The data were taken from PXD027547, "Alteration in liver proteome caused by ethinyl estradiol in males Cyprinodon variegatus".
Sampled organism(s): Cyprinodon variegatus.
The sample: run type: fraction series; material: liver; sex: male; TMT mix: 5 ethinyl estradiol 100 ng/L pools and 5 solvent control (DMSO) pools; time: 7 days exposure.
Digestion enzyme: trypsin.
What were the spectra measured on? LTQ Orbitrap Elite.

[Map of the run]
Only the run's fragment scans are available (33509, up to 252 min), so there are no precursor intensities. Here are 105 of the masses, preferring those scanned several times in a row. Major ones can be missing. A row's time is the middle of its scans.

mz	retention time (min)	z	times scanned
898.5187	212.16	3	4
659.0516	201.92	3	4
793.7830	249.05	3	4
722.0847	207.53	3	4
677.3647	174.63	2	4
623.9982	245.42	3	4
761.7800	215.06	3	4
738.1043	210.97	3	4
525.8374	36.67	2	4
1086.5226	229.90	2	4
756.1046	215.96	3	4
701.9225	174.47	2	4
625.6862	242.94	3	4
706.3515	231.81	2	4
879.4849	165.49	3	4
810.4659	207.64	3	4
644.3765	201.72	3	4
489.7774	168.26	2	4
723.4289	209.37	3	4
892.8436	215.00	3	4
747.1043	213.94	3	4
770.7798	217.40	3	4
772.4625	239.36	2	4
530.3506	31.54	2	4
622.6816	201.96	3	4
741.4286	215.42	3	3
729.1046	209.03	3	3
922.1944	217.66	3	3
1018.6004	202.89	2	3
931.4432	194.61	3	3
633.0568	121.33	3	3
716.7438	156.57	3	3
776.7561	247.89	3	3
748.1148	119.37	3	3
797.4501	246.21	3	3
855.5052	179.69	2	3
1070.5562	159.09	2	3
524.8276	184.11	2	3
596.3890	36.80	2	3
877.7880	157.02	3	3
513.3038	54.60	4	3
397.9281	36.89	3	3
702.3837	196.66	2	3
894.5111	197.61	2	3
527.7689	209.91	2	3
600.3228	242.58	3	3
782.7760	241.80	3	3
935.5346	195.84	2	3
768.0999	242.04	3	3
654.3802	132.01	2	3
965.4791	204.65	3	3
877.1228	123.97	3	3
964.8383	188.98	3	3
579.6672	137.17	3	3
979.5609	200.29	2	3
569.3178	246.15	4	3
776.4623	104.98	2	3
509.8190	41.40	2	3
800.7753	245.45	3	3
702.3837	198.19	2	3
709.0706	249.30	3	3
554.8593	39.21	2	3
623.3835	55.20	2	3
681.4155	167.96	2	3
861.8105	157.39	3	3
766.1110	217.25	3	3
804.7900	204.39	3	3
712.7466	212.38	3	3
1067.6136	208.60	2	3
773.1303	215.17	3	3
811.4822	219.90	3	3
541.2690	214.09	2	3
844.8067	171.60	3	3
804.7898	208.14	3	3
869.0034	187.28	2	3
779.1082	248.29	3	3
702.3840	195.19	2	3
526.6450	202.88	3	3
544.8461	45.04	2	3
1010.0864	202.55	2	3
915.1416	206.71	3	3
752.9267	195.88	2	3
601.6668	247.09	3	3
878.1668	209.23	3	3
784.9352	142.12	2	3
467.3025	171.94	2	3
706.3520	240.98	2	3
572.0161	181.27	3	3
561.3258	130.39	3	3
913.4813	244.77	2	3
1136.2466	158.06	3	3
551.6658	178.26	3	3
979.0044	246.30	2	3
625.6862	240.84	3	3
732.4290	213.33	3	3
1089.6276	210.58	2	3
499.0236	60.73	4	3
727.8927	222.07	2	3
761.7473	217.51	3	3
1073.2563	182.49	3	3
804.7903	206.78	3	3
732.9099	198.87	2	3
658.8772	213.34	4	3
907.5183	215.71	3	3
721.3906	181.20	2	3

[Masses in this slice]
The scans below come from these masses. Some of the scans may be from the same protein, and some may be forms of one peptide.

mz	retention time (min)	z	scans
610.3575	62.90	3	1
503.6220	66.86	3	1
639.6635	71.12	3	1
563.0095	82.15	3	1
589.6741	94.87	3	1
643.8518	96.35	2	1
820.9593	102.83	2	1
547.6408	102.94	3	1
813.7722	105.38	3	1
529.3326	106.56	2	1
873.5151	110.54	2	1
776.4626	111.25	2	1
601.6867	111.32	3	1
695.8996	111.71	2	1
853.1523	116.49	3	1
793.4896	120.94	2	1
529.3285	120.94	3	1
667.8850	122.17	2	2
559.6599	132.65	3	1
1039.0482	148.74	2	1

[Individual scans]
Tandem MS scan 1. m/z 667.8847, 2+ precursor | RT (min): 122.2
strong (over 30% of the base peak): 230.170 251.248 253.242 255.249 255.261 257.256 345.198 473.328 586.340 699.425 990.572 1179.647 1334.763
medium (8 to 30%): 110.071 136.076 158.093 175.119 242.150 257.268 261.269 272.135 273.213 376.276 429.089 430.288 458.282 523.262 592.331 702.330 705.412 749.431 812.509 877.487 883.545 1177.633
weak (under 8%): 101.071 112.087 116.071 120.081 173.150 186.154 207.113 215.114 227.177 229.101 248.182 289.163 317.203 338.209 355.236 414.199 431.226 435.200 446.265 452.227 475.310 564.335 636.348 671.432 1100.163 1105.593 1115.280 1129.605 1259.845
First choice: [+229.1629]-DLQLLAYGGR 0.99
Protein: Crystallin, zeta (quinone reductase) (A0A3Q2G0L5)
Assigned peaks: 101.071: imm Q | 112.087: imm R-NH3 | 136.076: imm Y | 158.093: y1-NH3 | 175.119: y1 | 215.114: y2-NH3 | 230.170: tag ion | 272.135: y3-NH3 | 289.163: y3 | 317.203: a1 | 345.198: b1 | 355.236: int LQL | 430.288: a2 | 435.200: y4-NH3 | 452.227: y4 | 458.282: b2 | 523.262: y5 | 586.340: b3 | 636.348: y6 | 671.432: a4 | 699.425: b4 | 749.431: y7 | 812.509: b5 | 877.487: y8 | 883.545: b6 | 990.572: y9 | 1334.763: p

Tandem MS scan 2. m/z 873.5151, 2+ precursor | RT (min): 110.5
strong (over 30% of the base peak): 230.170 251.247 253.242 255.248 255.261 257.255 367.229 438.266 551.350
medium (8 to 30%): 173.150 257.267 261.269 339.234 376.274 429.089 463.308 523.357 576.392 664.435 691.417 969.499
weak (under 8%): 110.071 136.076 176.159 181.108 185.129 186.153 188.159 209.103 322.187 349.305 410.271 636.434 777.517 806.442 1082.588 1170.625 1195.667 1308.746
First choice: [+229.1629]-HALIIYDDLSK[+229.1629] 0.99
Protein: ATP synthase subunit alpha (A0A3Q2G3Z7)
Assigned peaks: 110.071: imm H | 136.076: imm Y | 230.170: tag ion | 339.234: a1 | 367.229: b1 | 376.274: y1 | 410.271: a2 | 438.266: b2 | 463.308: y2 | 523.357: a3 | 551.350: b3 | 576.392: y3 | 636.434: a4 | 664.435: b4 | 691.417: y4 | 777.517: b5 | 806.442: y5 | 969.499: y6 | 1082.588: y7 | 1170.625: b8 | 1195.667: y8 | 1308.746: y9

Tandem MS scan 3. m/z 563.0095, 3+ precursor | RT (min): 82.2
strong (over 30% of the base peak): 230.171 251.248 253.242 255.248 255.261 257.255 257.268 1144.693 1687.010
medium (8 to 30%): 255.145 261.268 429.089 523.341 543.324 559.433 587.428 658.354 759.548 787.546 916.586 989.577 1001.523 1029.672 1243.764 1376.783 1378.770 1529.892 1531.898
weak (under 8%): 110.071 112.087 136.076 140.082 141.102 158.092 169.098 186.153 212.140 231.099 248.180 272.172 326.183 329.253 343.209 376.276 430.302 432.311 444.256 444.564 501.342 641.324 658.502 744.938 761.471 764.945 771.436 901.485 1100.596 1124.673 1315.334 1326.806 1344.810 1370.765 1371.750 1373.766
First choice: [+229.1629]-K[+229.1629]VTEIDVTAPR 0.99
Protein: Pdgfa associated protein 1a (A0A3Q2GRW8)
Assigned peaks: 112.087: imm R-NH3 | 158.092: y1-NH3 | 230.171: tag ion | 255.145: y2-NH3 | 272.172: y2 | 326.183: y3-NH3 | 343.209: y3 | 444.256: y4 | 543.324: y5 | 559.433: a1 | 587.428: b1 | 641.324: y6-NH3 | 658.354: y6 | 658.502: a2 | 759.548: a3 | 771.436: y7 | 787.546: b3 | 916.586: b4 | 1001.523: y9 | 1029.672: b5 | 1100.596: y10 | 1144.693: b6 | 1243.764: b7 | 1326.806: b8-H2O | 1344.810: b8 | 1687.010: p

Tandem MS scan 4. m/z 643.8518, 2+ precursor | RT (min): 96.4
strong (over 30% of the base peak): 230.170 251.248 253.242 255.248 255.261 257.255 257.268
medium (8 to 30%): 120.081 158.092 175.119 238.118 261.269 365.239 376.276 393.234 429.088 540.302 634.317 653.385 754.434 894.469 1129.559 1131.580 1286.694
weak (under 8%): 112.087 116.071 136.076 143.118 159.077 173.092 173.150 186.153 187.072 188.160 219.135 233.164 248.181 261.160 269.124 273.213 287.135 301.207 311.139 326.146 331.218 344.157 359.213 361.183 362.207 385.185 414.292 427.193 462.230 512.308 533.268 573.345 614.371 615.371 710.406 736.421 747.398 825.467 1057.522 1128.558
First choice: [+229.1629]-YFITATGER 0.99
Protein: Dolichyl-phosphate beta-glucosyltransferase (A0A3Q2DZY3)
Assigned peaks: 112.087: imm R-NH3 | 120.081: imm F | 136.076: imm Y | 158.092: y1-NH3 | 175.119: y1 | 230.170: tag ion | 287.135: y2-NH3 | 344.157: y3-NH3 | 361.183: y3 | 362.207: int FIT | 365.239: a1 | 393.234: b1 | 462.230: y4 | 512.308: a2 | 533.268: y5 | 540.302: b2 | 634.317: y6 | 653.385: b3 | 736.421: b4-H2O | 747.398: y7 | 754.434: b4 | 825.467: b5 | 894.469: y8 | 1286.694: p

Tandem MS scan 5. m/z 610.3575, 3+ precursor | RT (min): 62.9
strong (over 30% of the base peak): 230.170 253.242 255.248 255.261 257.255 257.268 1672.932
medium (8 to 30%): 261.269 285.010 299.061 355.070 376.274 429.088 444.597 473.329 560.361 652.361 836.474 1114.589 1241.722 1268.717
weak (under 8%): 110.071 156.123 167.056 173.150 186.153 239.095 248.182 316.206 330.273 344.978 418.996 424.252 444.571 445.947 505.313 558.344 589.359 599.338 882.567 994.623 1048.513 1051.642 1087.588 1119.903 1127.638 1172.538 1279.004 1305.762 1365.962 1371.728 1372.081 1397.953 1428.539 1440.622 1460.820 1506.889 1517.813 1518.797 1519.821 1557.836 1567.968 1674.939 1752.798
First choice: [+229.1629]-GHLDK[+229.1629]MEPSK[+229.1629] 0.85
Protein: ATP synthase subunit alpha (A0A3Q2G3Z7)
Assigned peaks: 110.071: imm H | 230.170: tag ion | 376.274: y1 | 424.252: b2 | 505.313: b5(2+) | 560.361: y3 | 589.359: y6(2+) | 652.361: b4

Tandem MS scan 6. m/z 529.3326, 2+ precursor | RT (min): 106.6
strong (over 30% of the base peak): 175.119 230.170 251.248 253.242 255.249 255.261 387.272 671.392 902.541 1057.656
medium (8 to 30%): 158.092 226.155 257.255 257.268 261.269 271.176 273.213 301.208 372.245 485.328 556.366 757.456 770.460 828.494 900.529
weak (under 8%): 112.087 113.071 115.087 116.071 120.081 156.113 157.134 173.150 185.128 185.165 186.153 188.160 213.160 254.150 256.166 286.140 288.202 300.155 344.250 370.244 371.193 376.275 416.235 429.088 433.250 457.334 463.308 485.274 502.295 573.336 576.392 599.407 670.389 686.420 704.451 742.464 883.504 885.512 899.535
First choice: [+229.1629]-AALADVLR 0.99
Protein: Uncharacterized protein (A0A3Q2DHF5)
Assigned peaks: 112.087: imm R-NH3 | 158.092: y1-NH3 | 175.119: y1 | 230.170: tag ion | 256.166: int ALA | 271.176: y2-NH3 | 273.213: a1 | 286.140: int ADV | 288.202: y2 | 300.155: int LAD | 301.208: b1 | 344.250: a2 | 370.244: y3-NH3 | 371.193: int ALAD | 372.245: b2 | 387.272: y3 | 457.334: a3 | 485.274: y4-NH3 | 485.328: b3 | 502.295: y4 | 556.366: b4 | 573.336: y5 | 671.392: b5 | 686.420: y6 | 742.464: a6 | 757.456: y7 | 770.460: b6 | 1057.656: p

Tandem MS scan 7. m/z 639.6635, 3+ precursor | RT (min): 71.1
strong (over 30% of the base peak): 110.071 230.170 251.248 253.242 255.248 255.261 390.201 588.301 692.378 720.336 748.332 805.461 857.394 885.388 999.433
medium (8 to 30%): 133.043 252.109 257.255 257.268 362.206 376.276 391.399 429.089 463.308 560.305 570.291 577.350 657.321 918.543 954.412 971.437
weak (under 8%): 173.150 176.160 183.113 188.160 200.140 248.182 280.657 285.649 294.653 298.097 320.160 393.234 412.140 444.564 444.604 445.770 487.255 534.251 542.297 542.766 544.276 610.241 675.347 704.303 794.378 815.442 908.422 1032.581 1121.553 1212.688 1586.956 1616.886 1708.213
First choice: [+229.1629]-C[+57.0215]PTC[+57.0215]HNILDNSK[+229.1629] 0.99
Protein: 5'-nucleotidase (A0A3Q2D5Q3)
Assigned peaks: 110.071: imm H | 133.043: imm C(cam) | 230.170: tag ion | 252.109: int HN | 298.097: int C[+57.0215]H | 362.206: a1 | 376.276: y1 | 390.201: b1 | 412.140: int C[+57.0215]HN | 463.308: y2 | 487.255: b2 | 560.305: a3 | 570.291: b3-H2O | 577.350: y3 | 588.301: b3 | 610.241: int PTC[+57.0215]HN | 675.347: y4-NH3 | 692.378: y4 | 720.336: a4 | 748.332: b4 | 805.461: y5 | 857.394: a5 | 885.388: b5 | 918.543: y6 | 971.437: a6 | 999.433: b6 | 1032.581: y7

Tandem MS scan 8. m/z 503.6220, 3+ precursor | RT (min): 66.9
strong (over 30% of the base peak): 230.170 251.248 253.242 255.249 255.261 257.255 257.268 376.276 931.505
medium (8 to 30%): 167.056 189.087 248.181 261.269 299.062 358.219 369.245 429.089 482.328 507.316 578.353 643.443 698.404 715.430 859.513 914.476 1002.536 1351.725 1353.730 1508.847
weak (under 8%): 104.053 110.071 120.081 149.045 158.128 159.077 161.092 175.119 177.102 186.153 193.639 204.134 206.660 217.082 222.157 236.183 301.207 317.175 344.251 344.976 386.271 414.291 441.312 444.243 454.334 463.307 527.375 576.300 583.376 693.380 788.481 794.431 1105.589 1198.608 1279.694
First choice: [+229.1629]-RLTDTDAMK[+229.1629] 0.99
Protein: ATP synthase subunit alpha (A0A3Q2G3Z7)
Assigned peaks: 104.053: imm M | 193.639: b1(2+) | 230.170: tag ion | 358.219: b4(2+) | 376.276: y1 | 386.271: b1 | 482.328: b2-NH3 | 507.316: y2 | 578.353: y3 | 583.376: b3-NH3 | 693.380: y4 | 698.404: b4-NH3 | 715.430: b4 | 794.431: y5 | 914.476: b6-NH3 | 931.505: b6 | 1002.536: b7 | 1508.847: p

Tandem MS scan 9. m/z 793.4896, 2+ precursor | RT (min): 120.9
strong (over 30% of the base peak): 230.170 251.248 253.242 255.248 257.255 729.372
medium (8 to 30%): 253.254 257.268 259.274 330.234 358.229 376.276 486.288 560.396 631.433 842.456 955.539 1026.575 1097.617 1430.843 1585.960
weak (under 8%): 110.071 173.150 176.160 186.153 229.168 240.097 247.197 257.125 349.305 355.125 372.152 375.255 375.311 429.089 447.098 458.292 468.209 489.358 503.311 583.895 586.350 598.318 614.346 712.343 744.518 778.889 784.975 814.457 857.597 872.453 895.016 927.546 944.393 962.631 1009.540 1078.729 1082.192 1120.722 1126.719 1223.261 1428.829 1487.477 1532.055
First choice: [+229.1629]-QQQDLLAAIK[+229.1629] 0.99
Protein: ATP synthase subunit alpha (A0A3Q2G3Z7)
Assigned peaks: 230.170: tag ion | 330.234: a1 | 358.229: b1 | 372.152: int QQD | 376.276: y1 | 458.292: a2 | 486.288: b2 | 489.358: y2 | 560.396: y3 | 586.350: a3 | 614.346: b3 | 631.433: y4 | 712.343: b4-NH3 | 729.372: b4 | 744.518: y5 | 784.975: p-NH3(2+) | 814.457: a5 | 842.456: b5 | 857.597: y6 | 927.546: a6 | 955.539: b6 | 1026.575: b7 | 1097.617: b8 | 1585.960: p

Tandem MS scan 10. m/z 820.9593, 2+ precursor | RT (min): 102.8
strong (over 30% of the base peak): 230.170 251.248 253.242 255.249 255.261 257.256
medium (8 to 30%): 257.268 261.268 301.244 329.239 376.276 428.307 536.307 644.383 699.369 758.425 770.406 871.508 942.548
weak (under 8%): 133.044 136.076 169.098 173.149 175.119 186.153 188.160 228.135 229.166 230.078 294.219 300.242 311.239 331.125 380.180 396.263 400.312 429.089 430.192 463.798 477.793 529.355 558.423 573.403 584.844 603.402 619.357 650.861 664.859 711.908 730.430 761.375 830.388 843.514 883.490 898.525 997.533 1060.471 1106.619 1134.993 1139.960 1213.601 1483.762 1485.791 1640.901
First choice: [+229.1629]-VVTDNLAYC[+57.0215]K[+229.1629] 0.99
Protein: Nucleolar protein 58 (A0A3Q2CV37)
Assigned peaks: 133.044: imm C(cam) | 136.076: imm Y | 230.170: tag ion | 301.244: a1 | 329.239: b1 | 331.125: int TDN | 376.276: y1 | 400.312: a2 | 428.307: b2 | 430.192: int VTDN | 529.355: b3 | 536.307: y2 | 644.383: b4 | 699.369: y3 | 730.430: a5 | 758.425: b5 | 770.406: y4 | 843.514: a6 | 871.508: b6 | 883.490: y5 | 942.548: b7 | 997.533: y6 | 1213.601: y8 | 1640.901: p

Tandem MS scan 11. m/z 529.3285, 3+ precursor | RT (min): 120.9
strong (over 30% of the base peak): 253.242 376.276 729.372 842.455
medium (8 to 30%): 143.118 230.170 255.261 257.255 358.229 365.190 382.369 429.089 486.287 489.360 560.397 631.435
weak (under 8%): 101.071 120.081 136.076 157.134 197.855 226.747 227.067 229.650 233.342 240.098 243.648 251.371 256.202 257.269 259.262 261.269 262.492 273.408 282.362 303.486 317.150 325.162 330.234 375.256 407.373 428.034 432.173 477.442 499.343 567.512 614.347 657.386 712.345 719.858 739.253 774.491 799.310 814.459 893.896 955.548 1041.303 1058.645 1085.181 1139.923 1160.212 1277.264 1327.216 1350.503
Same neutral mass as scan 9, at another charge and at about the same time. Recurring here: scan 9's b3, b4, b5, b6, y1, y2, y3 and y4.
First choice: [+229.1629]-QQQDLLAAIK[+229.1629] 0.99
Protein: ATP synthase subunit alpha (A0A3Q2G3Z7)
Assigned peaks: 101.071: imm Q | 230.170: tag ion | 330.234: a1 | 358.229: b1 | 376.276: y1 | 486.287: b2 | 489.360: y2 | 560.397: y3 | 614.347: b3 | 631.435: y4 | 712.345: b4-NH3 | 729.372: b4 | 814.459: a5 | 842.455: b5 | 955.548: b6

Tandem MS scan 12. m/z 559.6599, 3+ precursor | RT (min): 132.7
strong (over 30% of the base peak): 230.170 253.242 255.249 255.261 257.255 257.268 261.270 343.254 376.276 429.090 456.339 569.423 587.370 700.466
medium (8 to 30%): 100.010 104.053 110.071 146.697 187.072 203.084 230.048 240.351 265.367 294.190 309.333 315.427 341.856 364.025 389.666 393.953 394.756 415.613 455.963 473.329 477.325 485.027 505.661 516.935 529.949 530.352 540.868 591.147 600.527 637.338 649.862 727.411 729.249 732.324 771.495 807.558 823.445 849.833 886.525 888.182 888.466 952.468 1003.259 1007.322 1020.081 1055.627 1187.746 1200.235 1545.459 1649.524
First choice: [+229.1629]-LILMADADGATK[+229.1629] 0.99
Protein: Dolichyl-phosphate beta-glucosyltransferase (A0A3Q2DZY3)
Assigned peaks: 104.053: imm M | 230.170: tag ion | 294.190: y4-H2O(2+) | 343.254: b1 | 376.276: y1 | 456.339: b2 | 477.325: y2 | 530.352: y3-H2O | 569.423: b3 | 587.370: y4-H2O | 700.466: b4 | 771.495: b5 | 886.525: b6 | 888.466: y7-H2O

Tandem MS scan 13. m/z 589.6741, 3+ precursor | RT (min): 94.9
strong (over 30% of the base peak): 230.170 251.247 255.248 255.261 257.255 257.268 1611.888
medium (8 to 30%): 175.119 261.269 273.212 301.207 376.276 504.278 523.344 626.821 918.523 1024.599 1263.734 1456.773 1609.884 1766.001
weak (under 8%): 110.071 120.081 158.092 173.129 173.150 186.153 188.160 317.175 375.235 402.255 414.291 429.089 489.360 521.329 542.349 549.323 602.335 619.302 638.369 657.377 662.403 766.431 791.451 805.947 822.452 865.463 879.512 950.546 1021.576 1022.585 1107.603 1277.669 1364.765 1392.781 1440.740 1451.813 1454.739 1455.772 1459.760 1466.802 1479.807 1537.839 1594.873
First choice: [+229.1629]-ATFLEK[+229.1629]DESIR 0.90
Protein: Ubiquitin carboxyl-terminal hydrolase (A0A3Q2GR27)
Assigned peaks: 120.081: imm F | 158.092: y1-NH3 | 175.119: y1 | 230.170: tag ion | 273.212: a1 | 301.207: b1 | 375.235: y3 | 402.255: b2 | 504.278: y4 | 521.329: a3 | 549.323: b3 | 619.302: y5 | 662.403: b4 | 791.451: b5 | 1263.734: b7 | 1392.781: b8 | 1451.813: a9 | 1466.802: y10 | 1479.807: b9

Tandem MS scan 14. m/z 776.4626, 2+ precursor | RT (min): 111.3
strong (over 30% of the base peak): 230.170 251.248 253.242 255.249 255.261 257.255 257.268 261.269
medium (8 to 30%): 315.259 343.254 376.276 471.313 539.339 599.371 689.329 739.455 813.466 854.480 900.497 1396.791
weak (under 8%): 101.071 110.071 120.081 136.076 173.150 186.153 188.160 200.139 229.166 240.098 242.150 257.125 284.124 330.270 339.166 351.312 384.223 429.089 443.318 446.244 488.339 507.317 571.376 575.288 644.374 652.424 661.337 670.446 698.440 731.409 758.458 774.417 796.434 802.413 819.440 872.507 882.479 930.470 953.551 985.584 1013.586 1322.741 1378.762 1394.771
First choice: [+229.1629]-LQQVDSLYK[+229.1629] 0.99
Protein: Nucleolar protein 58 (A0A3Q2CV37)
Assigned peaks: 101.071: imm Q | 136.076: imm Y | 230.170: tag ion | 315.259: a1 | 343.254: b1 | 376.276: y1 | 443.318: a2 | 471.313: b2 | 539.339: y2 | 571.376: a3 | 599.371: b3 | 652.424: y3 | 670.446: a4 | 698.440: b4 | 739.455: y4 | 796.434: b5-NH3 | 813.466: b5 | 854.480: y5 | 872.507: a6 | 882.479: b6-H2O | 900.497: b6 | 953.551: y6 | 985.584: a7 | 1013.586: b7

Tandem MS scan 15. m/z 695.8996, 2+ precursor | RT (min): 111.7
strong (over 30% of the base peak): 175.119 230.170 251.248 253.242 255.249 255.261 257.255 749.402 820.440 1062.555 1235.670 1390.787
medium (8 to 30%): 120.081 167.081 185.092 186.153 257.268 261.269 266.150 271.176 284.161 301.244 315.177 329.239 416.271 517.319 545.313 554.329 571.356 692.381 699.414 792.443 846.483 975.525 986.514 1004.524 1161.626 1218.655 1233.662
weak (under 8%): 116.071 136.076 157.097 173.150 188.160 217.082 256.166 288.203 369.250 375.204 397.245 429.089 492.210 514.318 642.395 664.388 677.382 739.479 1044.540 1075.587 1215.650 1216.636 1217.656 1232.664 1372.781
First choice: [+229.1629]-VSEFGAPSVLR 0.99
Protein: Crystallin, zeta (quinone reductase) (A0A3Q2G0L5)
Assigned peaks: 120.081: imm F | 175.119: y1 | 230.170: tag ion | 266.150: int PSV-H2O | 271.176: y2-NH3 | 284.161: int PSV | 288.203: y2 | 301.244: a1 | 329.239: b1 | 397.245: int PSVL | 416.271: b2 | 517.319: a3 | 545.313: b3 | 554.329: y5-NH3 | 571.356: y5 | 642.395: y6 | 664.388: a4 | 692.381: b4 | 699.414: y7 | 749.402: b5 | 792.443: a6 | 820.440: b6 | 846.483: y8 | 975.525: y9 | 986.514: b8-H2O | 1004.524: b8 | 1044.540: y10-H2O | 1062.555: y10 | 1390.787: p

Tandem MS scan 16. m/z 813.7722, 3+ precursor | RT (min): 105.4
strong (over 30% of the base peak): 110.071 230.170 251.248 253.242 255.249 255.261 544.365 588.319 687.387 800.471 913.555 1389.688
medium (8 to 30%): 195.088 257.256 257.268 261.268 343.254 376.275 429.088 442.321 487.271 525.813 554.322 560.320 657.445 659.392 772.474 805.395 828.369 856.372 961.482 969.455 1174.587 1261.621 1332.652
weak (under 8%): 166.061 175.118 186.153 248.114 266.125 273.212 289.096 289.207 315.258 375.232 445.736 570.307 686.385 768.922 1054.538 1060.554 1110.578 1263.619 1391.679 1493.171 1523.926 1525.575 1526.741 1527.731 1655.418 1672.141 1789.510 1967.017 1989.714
First choice: [+229.1629]-AGETVLIHGASGGVGVAAC[+57.0215]QLSR 0.99
Protein: Crystallin, zeta (quinone reductase) (A0A3Q2G0L5)
Assigned peaks: 110.071: imm H | 175.118: y1 | 195.088: int HG | 230.170: tag ion | 266.125: int HGA | 273.212: a1 | 289.096: int C[+57.0215]Q | 375.232: y3 | 487.271: b3 | 525.813: b8(2+) | 554.322: b9(2+) | 560.320: a4 | 570.307: b4-H2O | 588.319: b4 | 659.392: a5 | 687.387: b5 | 772.474: a6 | 800.471: b6 | 805.395: y7 | 913.555: b7 | 961.482: y9 | 1060.554: y10 | 1174.587: y12 | 1261.621: y13 | 1332.652: y14 | 1389.688: y15 | 1526.741: y16 | 1527.731: y16+i

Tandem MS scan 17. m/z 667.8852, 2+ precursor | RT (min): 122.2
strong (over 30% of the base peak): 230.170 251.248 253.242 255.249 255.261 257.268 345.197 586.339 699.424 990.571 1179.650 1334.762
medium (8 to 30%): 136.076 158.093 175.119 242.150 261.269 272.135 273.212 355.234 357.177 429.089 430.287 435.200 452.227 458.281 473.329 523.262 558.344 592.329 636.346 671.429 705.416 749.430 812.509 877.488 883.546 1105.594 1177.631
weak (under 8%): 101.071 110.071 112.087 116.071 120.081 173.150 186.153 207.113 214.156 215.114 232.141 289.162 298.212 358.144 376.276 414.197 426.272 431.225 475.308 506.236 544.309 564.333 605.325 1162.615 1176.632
The same precursor as scan 1 and at about the same time. The peaks in common include scan 1's y1, y3, y4, y5, y6, y7, y8 and y9.
First choice: [+229.1629]-DLQLLAYGGR 0.99
Protein: Crystallin, zeta (quinone reductase) (A0A3Q2G0L5)
Assigned peaks: 101.071: imm Q | 112.087: imm R-NH3 | 136.076: imm Y | 158.093: y1-NH3 | 175.119: y1 | 215.114: y2-NH3 | 230.170: tag ion | 232.141: y2 | 272.135: y3-NH3 | 289.162: y3 | 298.212: int LLA | 345.197: b1 | 355.234: int LQL | 426.272: int QLLA | 430.287: a2 | 435.200: y4-NH3 | 452.227: y4 | 458.281: b2 | 506.236: y5-NH3 | 523.262: y5 | 558.344: a3 | 586.339: b3 | 636.346: y6 | 671.429: a4 | 699.424: b4 | 749.430: y7 | 812.509: b5 | 877.488: y8 | 883.546: b6 | 990.571: y9 | 1334.762: p

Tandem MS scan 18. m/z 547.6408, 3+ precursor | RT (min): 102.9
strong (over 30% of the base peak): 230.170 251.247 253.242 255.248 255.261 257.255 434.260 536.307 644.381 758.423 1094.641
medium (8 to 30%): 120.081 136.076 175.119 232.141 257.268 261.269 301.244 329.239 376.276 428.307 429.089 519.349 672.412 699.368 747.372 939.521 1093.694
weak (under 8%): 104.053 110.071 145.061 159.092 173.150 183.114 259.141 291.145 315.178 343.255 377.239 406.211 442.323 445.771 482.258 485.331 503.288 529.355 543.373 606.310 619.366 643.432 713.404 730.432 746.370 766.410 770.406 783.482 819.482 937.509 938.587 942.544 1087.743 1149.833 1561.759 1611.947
The same neutral mass as scan 10, at another charge and at about the same time. The peaks in common include scan 10's b3, b4, b5, b7, y1, y2, y3 and y4.
First choice: [+229.1629]-VVTDNLAYC[+57.0215]K[+229.1629] 0.99
Protein: Nucleolar protein 58 (A0A3Q2CV37)
Assigned peaks: 136.076: imm Y | 230.170: tag ion | 301.244: a1 | 329.239: b1 | 376.276: y1 | 428.307: b2 | 529.355: b3 | 536.307: y2 | 644.381: b4 | 699.368: y3 | 730.432: a5 | 758.423: b5 | 770.406: y4 | 942.544: b7

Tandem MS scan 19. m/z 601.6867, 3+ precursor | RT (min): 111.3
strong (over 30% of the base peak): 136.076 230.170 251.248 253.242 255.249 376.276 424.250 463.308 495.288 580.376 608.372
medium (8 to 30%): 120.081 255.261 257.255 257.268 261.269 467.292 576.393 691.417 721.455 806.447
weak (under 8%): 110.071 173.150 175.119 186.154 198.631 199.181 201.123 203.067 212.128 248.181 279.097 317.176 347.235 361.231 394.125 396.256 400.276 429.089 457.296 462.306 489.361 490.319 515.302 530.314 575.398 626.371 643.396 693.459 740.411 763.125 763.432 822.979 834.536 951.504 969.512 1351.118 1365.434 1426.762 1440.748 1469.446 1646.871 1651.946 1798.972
Against scan 2, this peptide measures about 57.02 Da heavier. Recurring here: scan 2's y1, y2, y3, y4, y5 and y6. Moved by the same mass: that scan's b1 to 424.250, b2 to 495.288, b3 to 608.372, b4 to 721.455, b5 to 834.536.
First choice: [+229.1629]-H[+57.0215]ALIIYDDLSK[+229.1629] 0.90
Protein: ATP synthase subunit alpha (A0A3Q2G3Z7)
Assigned peaks: 110.071: imm H | 136.076: imm Y | 201.123: int LS | 230.170: tag ion | 279.097: int YD | 361.231: b4(2+) | 376.276: y1 | 394.125: int YDD | 396.256: a1 | 424.250: b1 | 463.308: y2 | 467.292: a2 | 495.288: b2 | 576.393: y3 | 580.376: a3 | 608.372: b3 | 691.417: y4 | 693.459: a4 | 721.455: b4 | 806.447: y5 | 834.536: b5 | 951.504: y6-H2O | 969.512: y6

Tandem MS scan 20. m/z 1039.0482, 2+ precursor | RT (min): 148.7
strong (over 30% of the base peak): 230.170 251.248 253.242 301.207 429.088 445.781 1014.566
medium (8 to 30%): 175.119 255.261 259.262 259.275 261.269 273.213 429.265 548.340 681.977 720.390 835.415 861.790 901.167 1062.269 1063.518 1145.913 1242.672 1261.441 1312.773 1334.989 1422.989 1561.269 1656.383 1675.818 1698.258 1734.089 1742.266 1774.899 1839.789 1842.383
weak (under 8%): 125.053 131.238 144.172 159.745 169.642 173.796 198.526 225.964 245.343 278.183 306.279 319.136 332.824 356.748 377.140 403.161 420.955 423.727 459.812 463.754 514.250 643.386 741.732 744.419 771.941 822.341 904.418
First choice: [+229.1629]-AQFGSDLDAATQQLLNR 0.99
Protein: ATP synthase subunit alpha (A0A3Q2G3Z7)
Assigned peaks: 175.119: y1 | 230.170: tag ion | 273.213: a1 | 301.207: b1 | 429.265: b2 | 463.754: y8-NH3(2+) | 548.340: a3 | 643.386: y5 | 720.390: b5 | 835.415: b6 | 1014.566: y9 | 1063.518: b8 | 1242.672: y11 | 1675.818: b14

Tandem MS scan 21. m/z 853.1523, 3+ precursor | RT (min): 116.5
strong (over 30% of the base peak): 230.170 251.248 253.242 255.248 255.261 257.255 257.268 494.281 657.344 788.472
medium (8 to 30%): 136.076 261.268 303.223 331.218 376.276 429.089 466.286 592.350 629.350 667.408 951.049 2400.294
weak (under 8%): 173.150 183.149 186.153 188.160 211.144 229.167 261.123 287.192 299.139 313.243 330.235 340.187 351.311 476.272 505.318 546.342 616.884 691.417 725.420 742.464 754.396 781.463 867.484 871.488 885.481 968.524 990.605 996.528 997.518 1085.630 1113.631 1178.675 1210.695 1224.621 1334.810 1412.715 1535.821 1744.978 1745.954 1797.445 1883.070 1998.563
First choice: [+229.1629]-TYYPIEIDTSK[+229.1629]PVSEK[+229.1629] 0.99
Protein: 5'-nucleotidase (A0A3Q2D5Q3)
Assigned peaks: 136.076: imm Y | 230.170: tag ion | 303.223: a1 | 331.218: b1 | 340.187: int PIE | 376.276: y1 | 466.286: a2 | 476.272: b2-H2O | 494.281: b2 | 505.318: y2 | 546.342: int TSK[+229.1629] | 592.350: y3 | 616.884: y7(2+) | 629.350: a3 | 657.344: b3 | 667.408: y8(2+) | 691.417: y4 | 754.396: b4 | 781.463: y10(2+) | 788.472: y5 | 867.484: b5 | 885.481: b11(2+) | 951.049: y13(2+) | 968.524: a6 | 996.528: b6 | 1412.715: b10

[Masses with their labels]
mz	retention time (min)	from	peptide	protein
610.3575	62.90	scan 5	[+229.1629]-GHLDK[+229.1629]MEPSK[+229.1629]	ATP synthase subunit alpha (A0A3Q2G3Z7)
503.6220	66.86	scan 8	[+229.1629]-RLTDTDAMK[+229.1629]	ATP synthase subunit alpha (A0A3Q2G3Z7)
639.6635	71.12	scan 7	[+229.1629]-C[+57.0215]PTC[+57.0215]HNILDNSK[+229.1629]	5'-nucleotidase (A0A3Q2D5Q3)
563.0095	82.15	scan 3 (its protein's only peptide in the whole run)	[+229.1629]-K[+229.1629]VTEIDVTAPR	Pdgfa associated protein 1a (A0A3Q2GRW8) (rests on one peptide)
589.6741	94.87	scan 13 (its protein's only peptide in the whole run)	[+229.1629]-ATFLEK[+229.1629]DESIR	Ubiquitin carboxyl-terminal hydrolase (A0A3Q2GR27) (rests on one peptide)
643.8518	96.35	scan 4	[+229.1629]-YFITATGER	Dolichyl-phosphate beta-glucosyltransferase (A0A3Q2DZY3)
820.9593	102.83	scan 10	[+229.1629]-VVTDNLAYC[+57.0215]K[+229.1629]	Nucleolar protein 58 (A0A3Q2CV37)
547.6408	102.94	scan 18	[+229.1629]-VVTDNLAYC[+57.0215]K[+229.1629]	Nucleolar protein 58 (A0A3Q2CV37)
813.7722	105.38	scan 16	[+229.1629]-AGETVLIHGASGGVGVAAC[+57.0215]QLSR	Crystallin, zeta (quinone reductase) (A0A3Q2G0L5)
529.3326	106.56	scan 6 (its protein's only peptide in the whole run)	[+229.1629]-AALADVLR	Uncharacterized protein (A0A3Q2DHF5) (rests on one peptide)
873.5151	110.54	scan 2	[+229.1629]-HALIIYDDLSK[+229.1629]	ATP synthase subunit alpha (A0A3Q2G3Z7)
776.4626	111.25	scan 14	[+229.1629]-LQQVDSLYK[+229.1629]	Nucleolar protein 58 (A0A3Q2CV37)
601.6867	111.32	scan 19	[+229.1629]-H[+57.0215]ALIIYDDLSK[+229.1629]	ATP synthase subunit alpha (A0A3Q2G3Z7)
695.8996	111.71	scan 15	[+229.1629]-VSEFGAPSVLR	Crystallin, zeta (quinone reductase) (A0A3Q2G0L5)
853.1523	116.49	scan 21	[+229.1629]-TYYPIEIDTSK[+229.1629]PVSEK[+229.1629]	5'-nucleotidase (A0A3Q2D5Q3)
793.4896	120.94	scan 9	[+229.1629]-QQQDLLAAIK[+229.1629]	ATP synthase subunit alpha (A0A3Q2G3Z7)
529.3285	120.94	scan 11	[+229.1629]-QQQDLLAAIK[+229.1629]	ATP synthase subunit alpha (A0A3Q2G3Z7)
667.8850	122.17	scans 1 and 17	[+229.1629]-DLQLLAYGGR	Crystallin, zeta (quinone reductase) (A0A3Q2G0L5)
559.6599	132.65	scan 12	[+229.1629]-LILMADADGATK[+229.1629]	Dolichyl-phosphate beta-glucosyltransferase (A0A3Q2DZY3)
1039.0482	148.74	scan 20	[+229.1629]-AQFGSDLDAATQQLLNR	ATP synthase subunit alpha (A0A3Q2G3Z7)

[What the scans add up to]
- Scans 1, 15, 16 and 17: 3 peptides of Crystallin, zeta (quinone reductase) (A0A3Q2G0L5). These scans cover residues 12-22, 147-169 and 232-241 of its 328 residues.
- Scans 2, 5, 8, 9, 11, 19 and 20: 5 peptides of ATP synthase subunit alpha (A0A3Q2G3Z7). These scans cover residues 261-269, 305-315, 446-462, 493-502 and 517-526 of its 551 residues.
- Scans 4 and 12: 2 peptides of Dolichyl-phosphate beta-glucosyltransferase (A0A3Q2DZY3). These scans cover residues 43-51 and 156-167 of its 322 residues.
- Scans 7 and 21: 2 peptides of 5'-nucleotidase (A0A3Q2D5Q3). These scans cover residues 72-83 and 99-114 of its 307 residues.
- Scans 10, 14 and 18: 2 peptides of Nucleolar protein 58 (A0A3Q2CV37). These scans cover residues 22-30 and 198-207 of its 536 residues.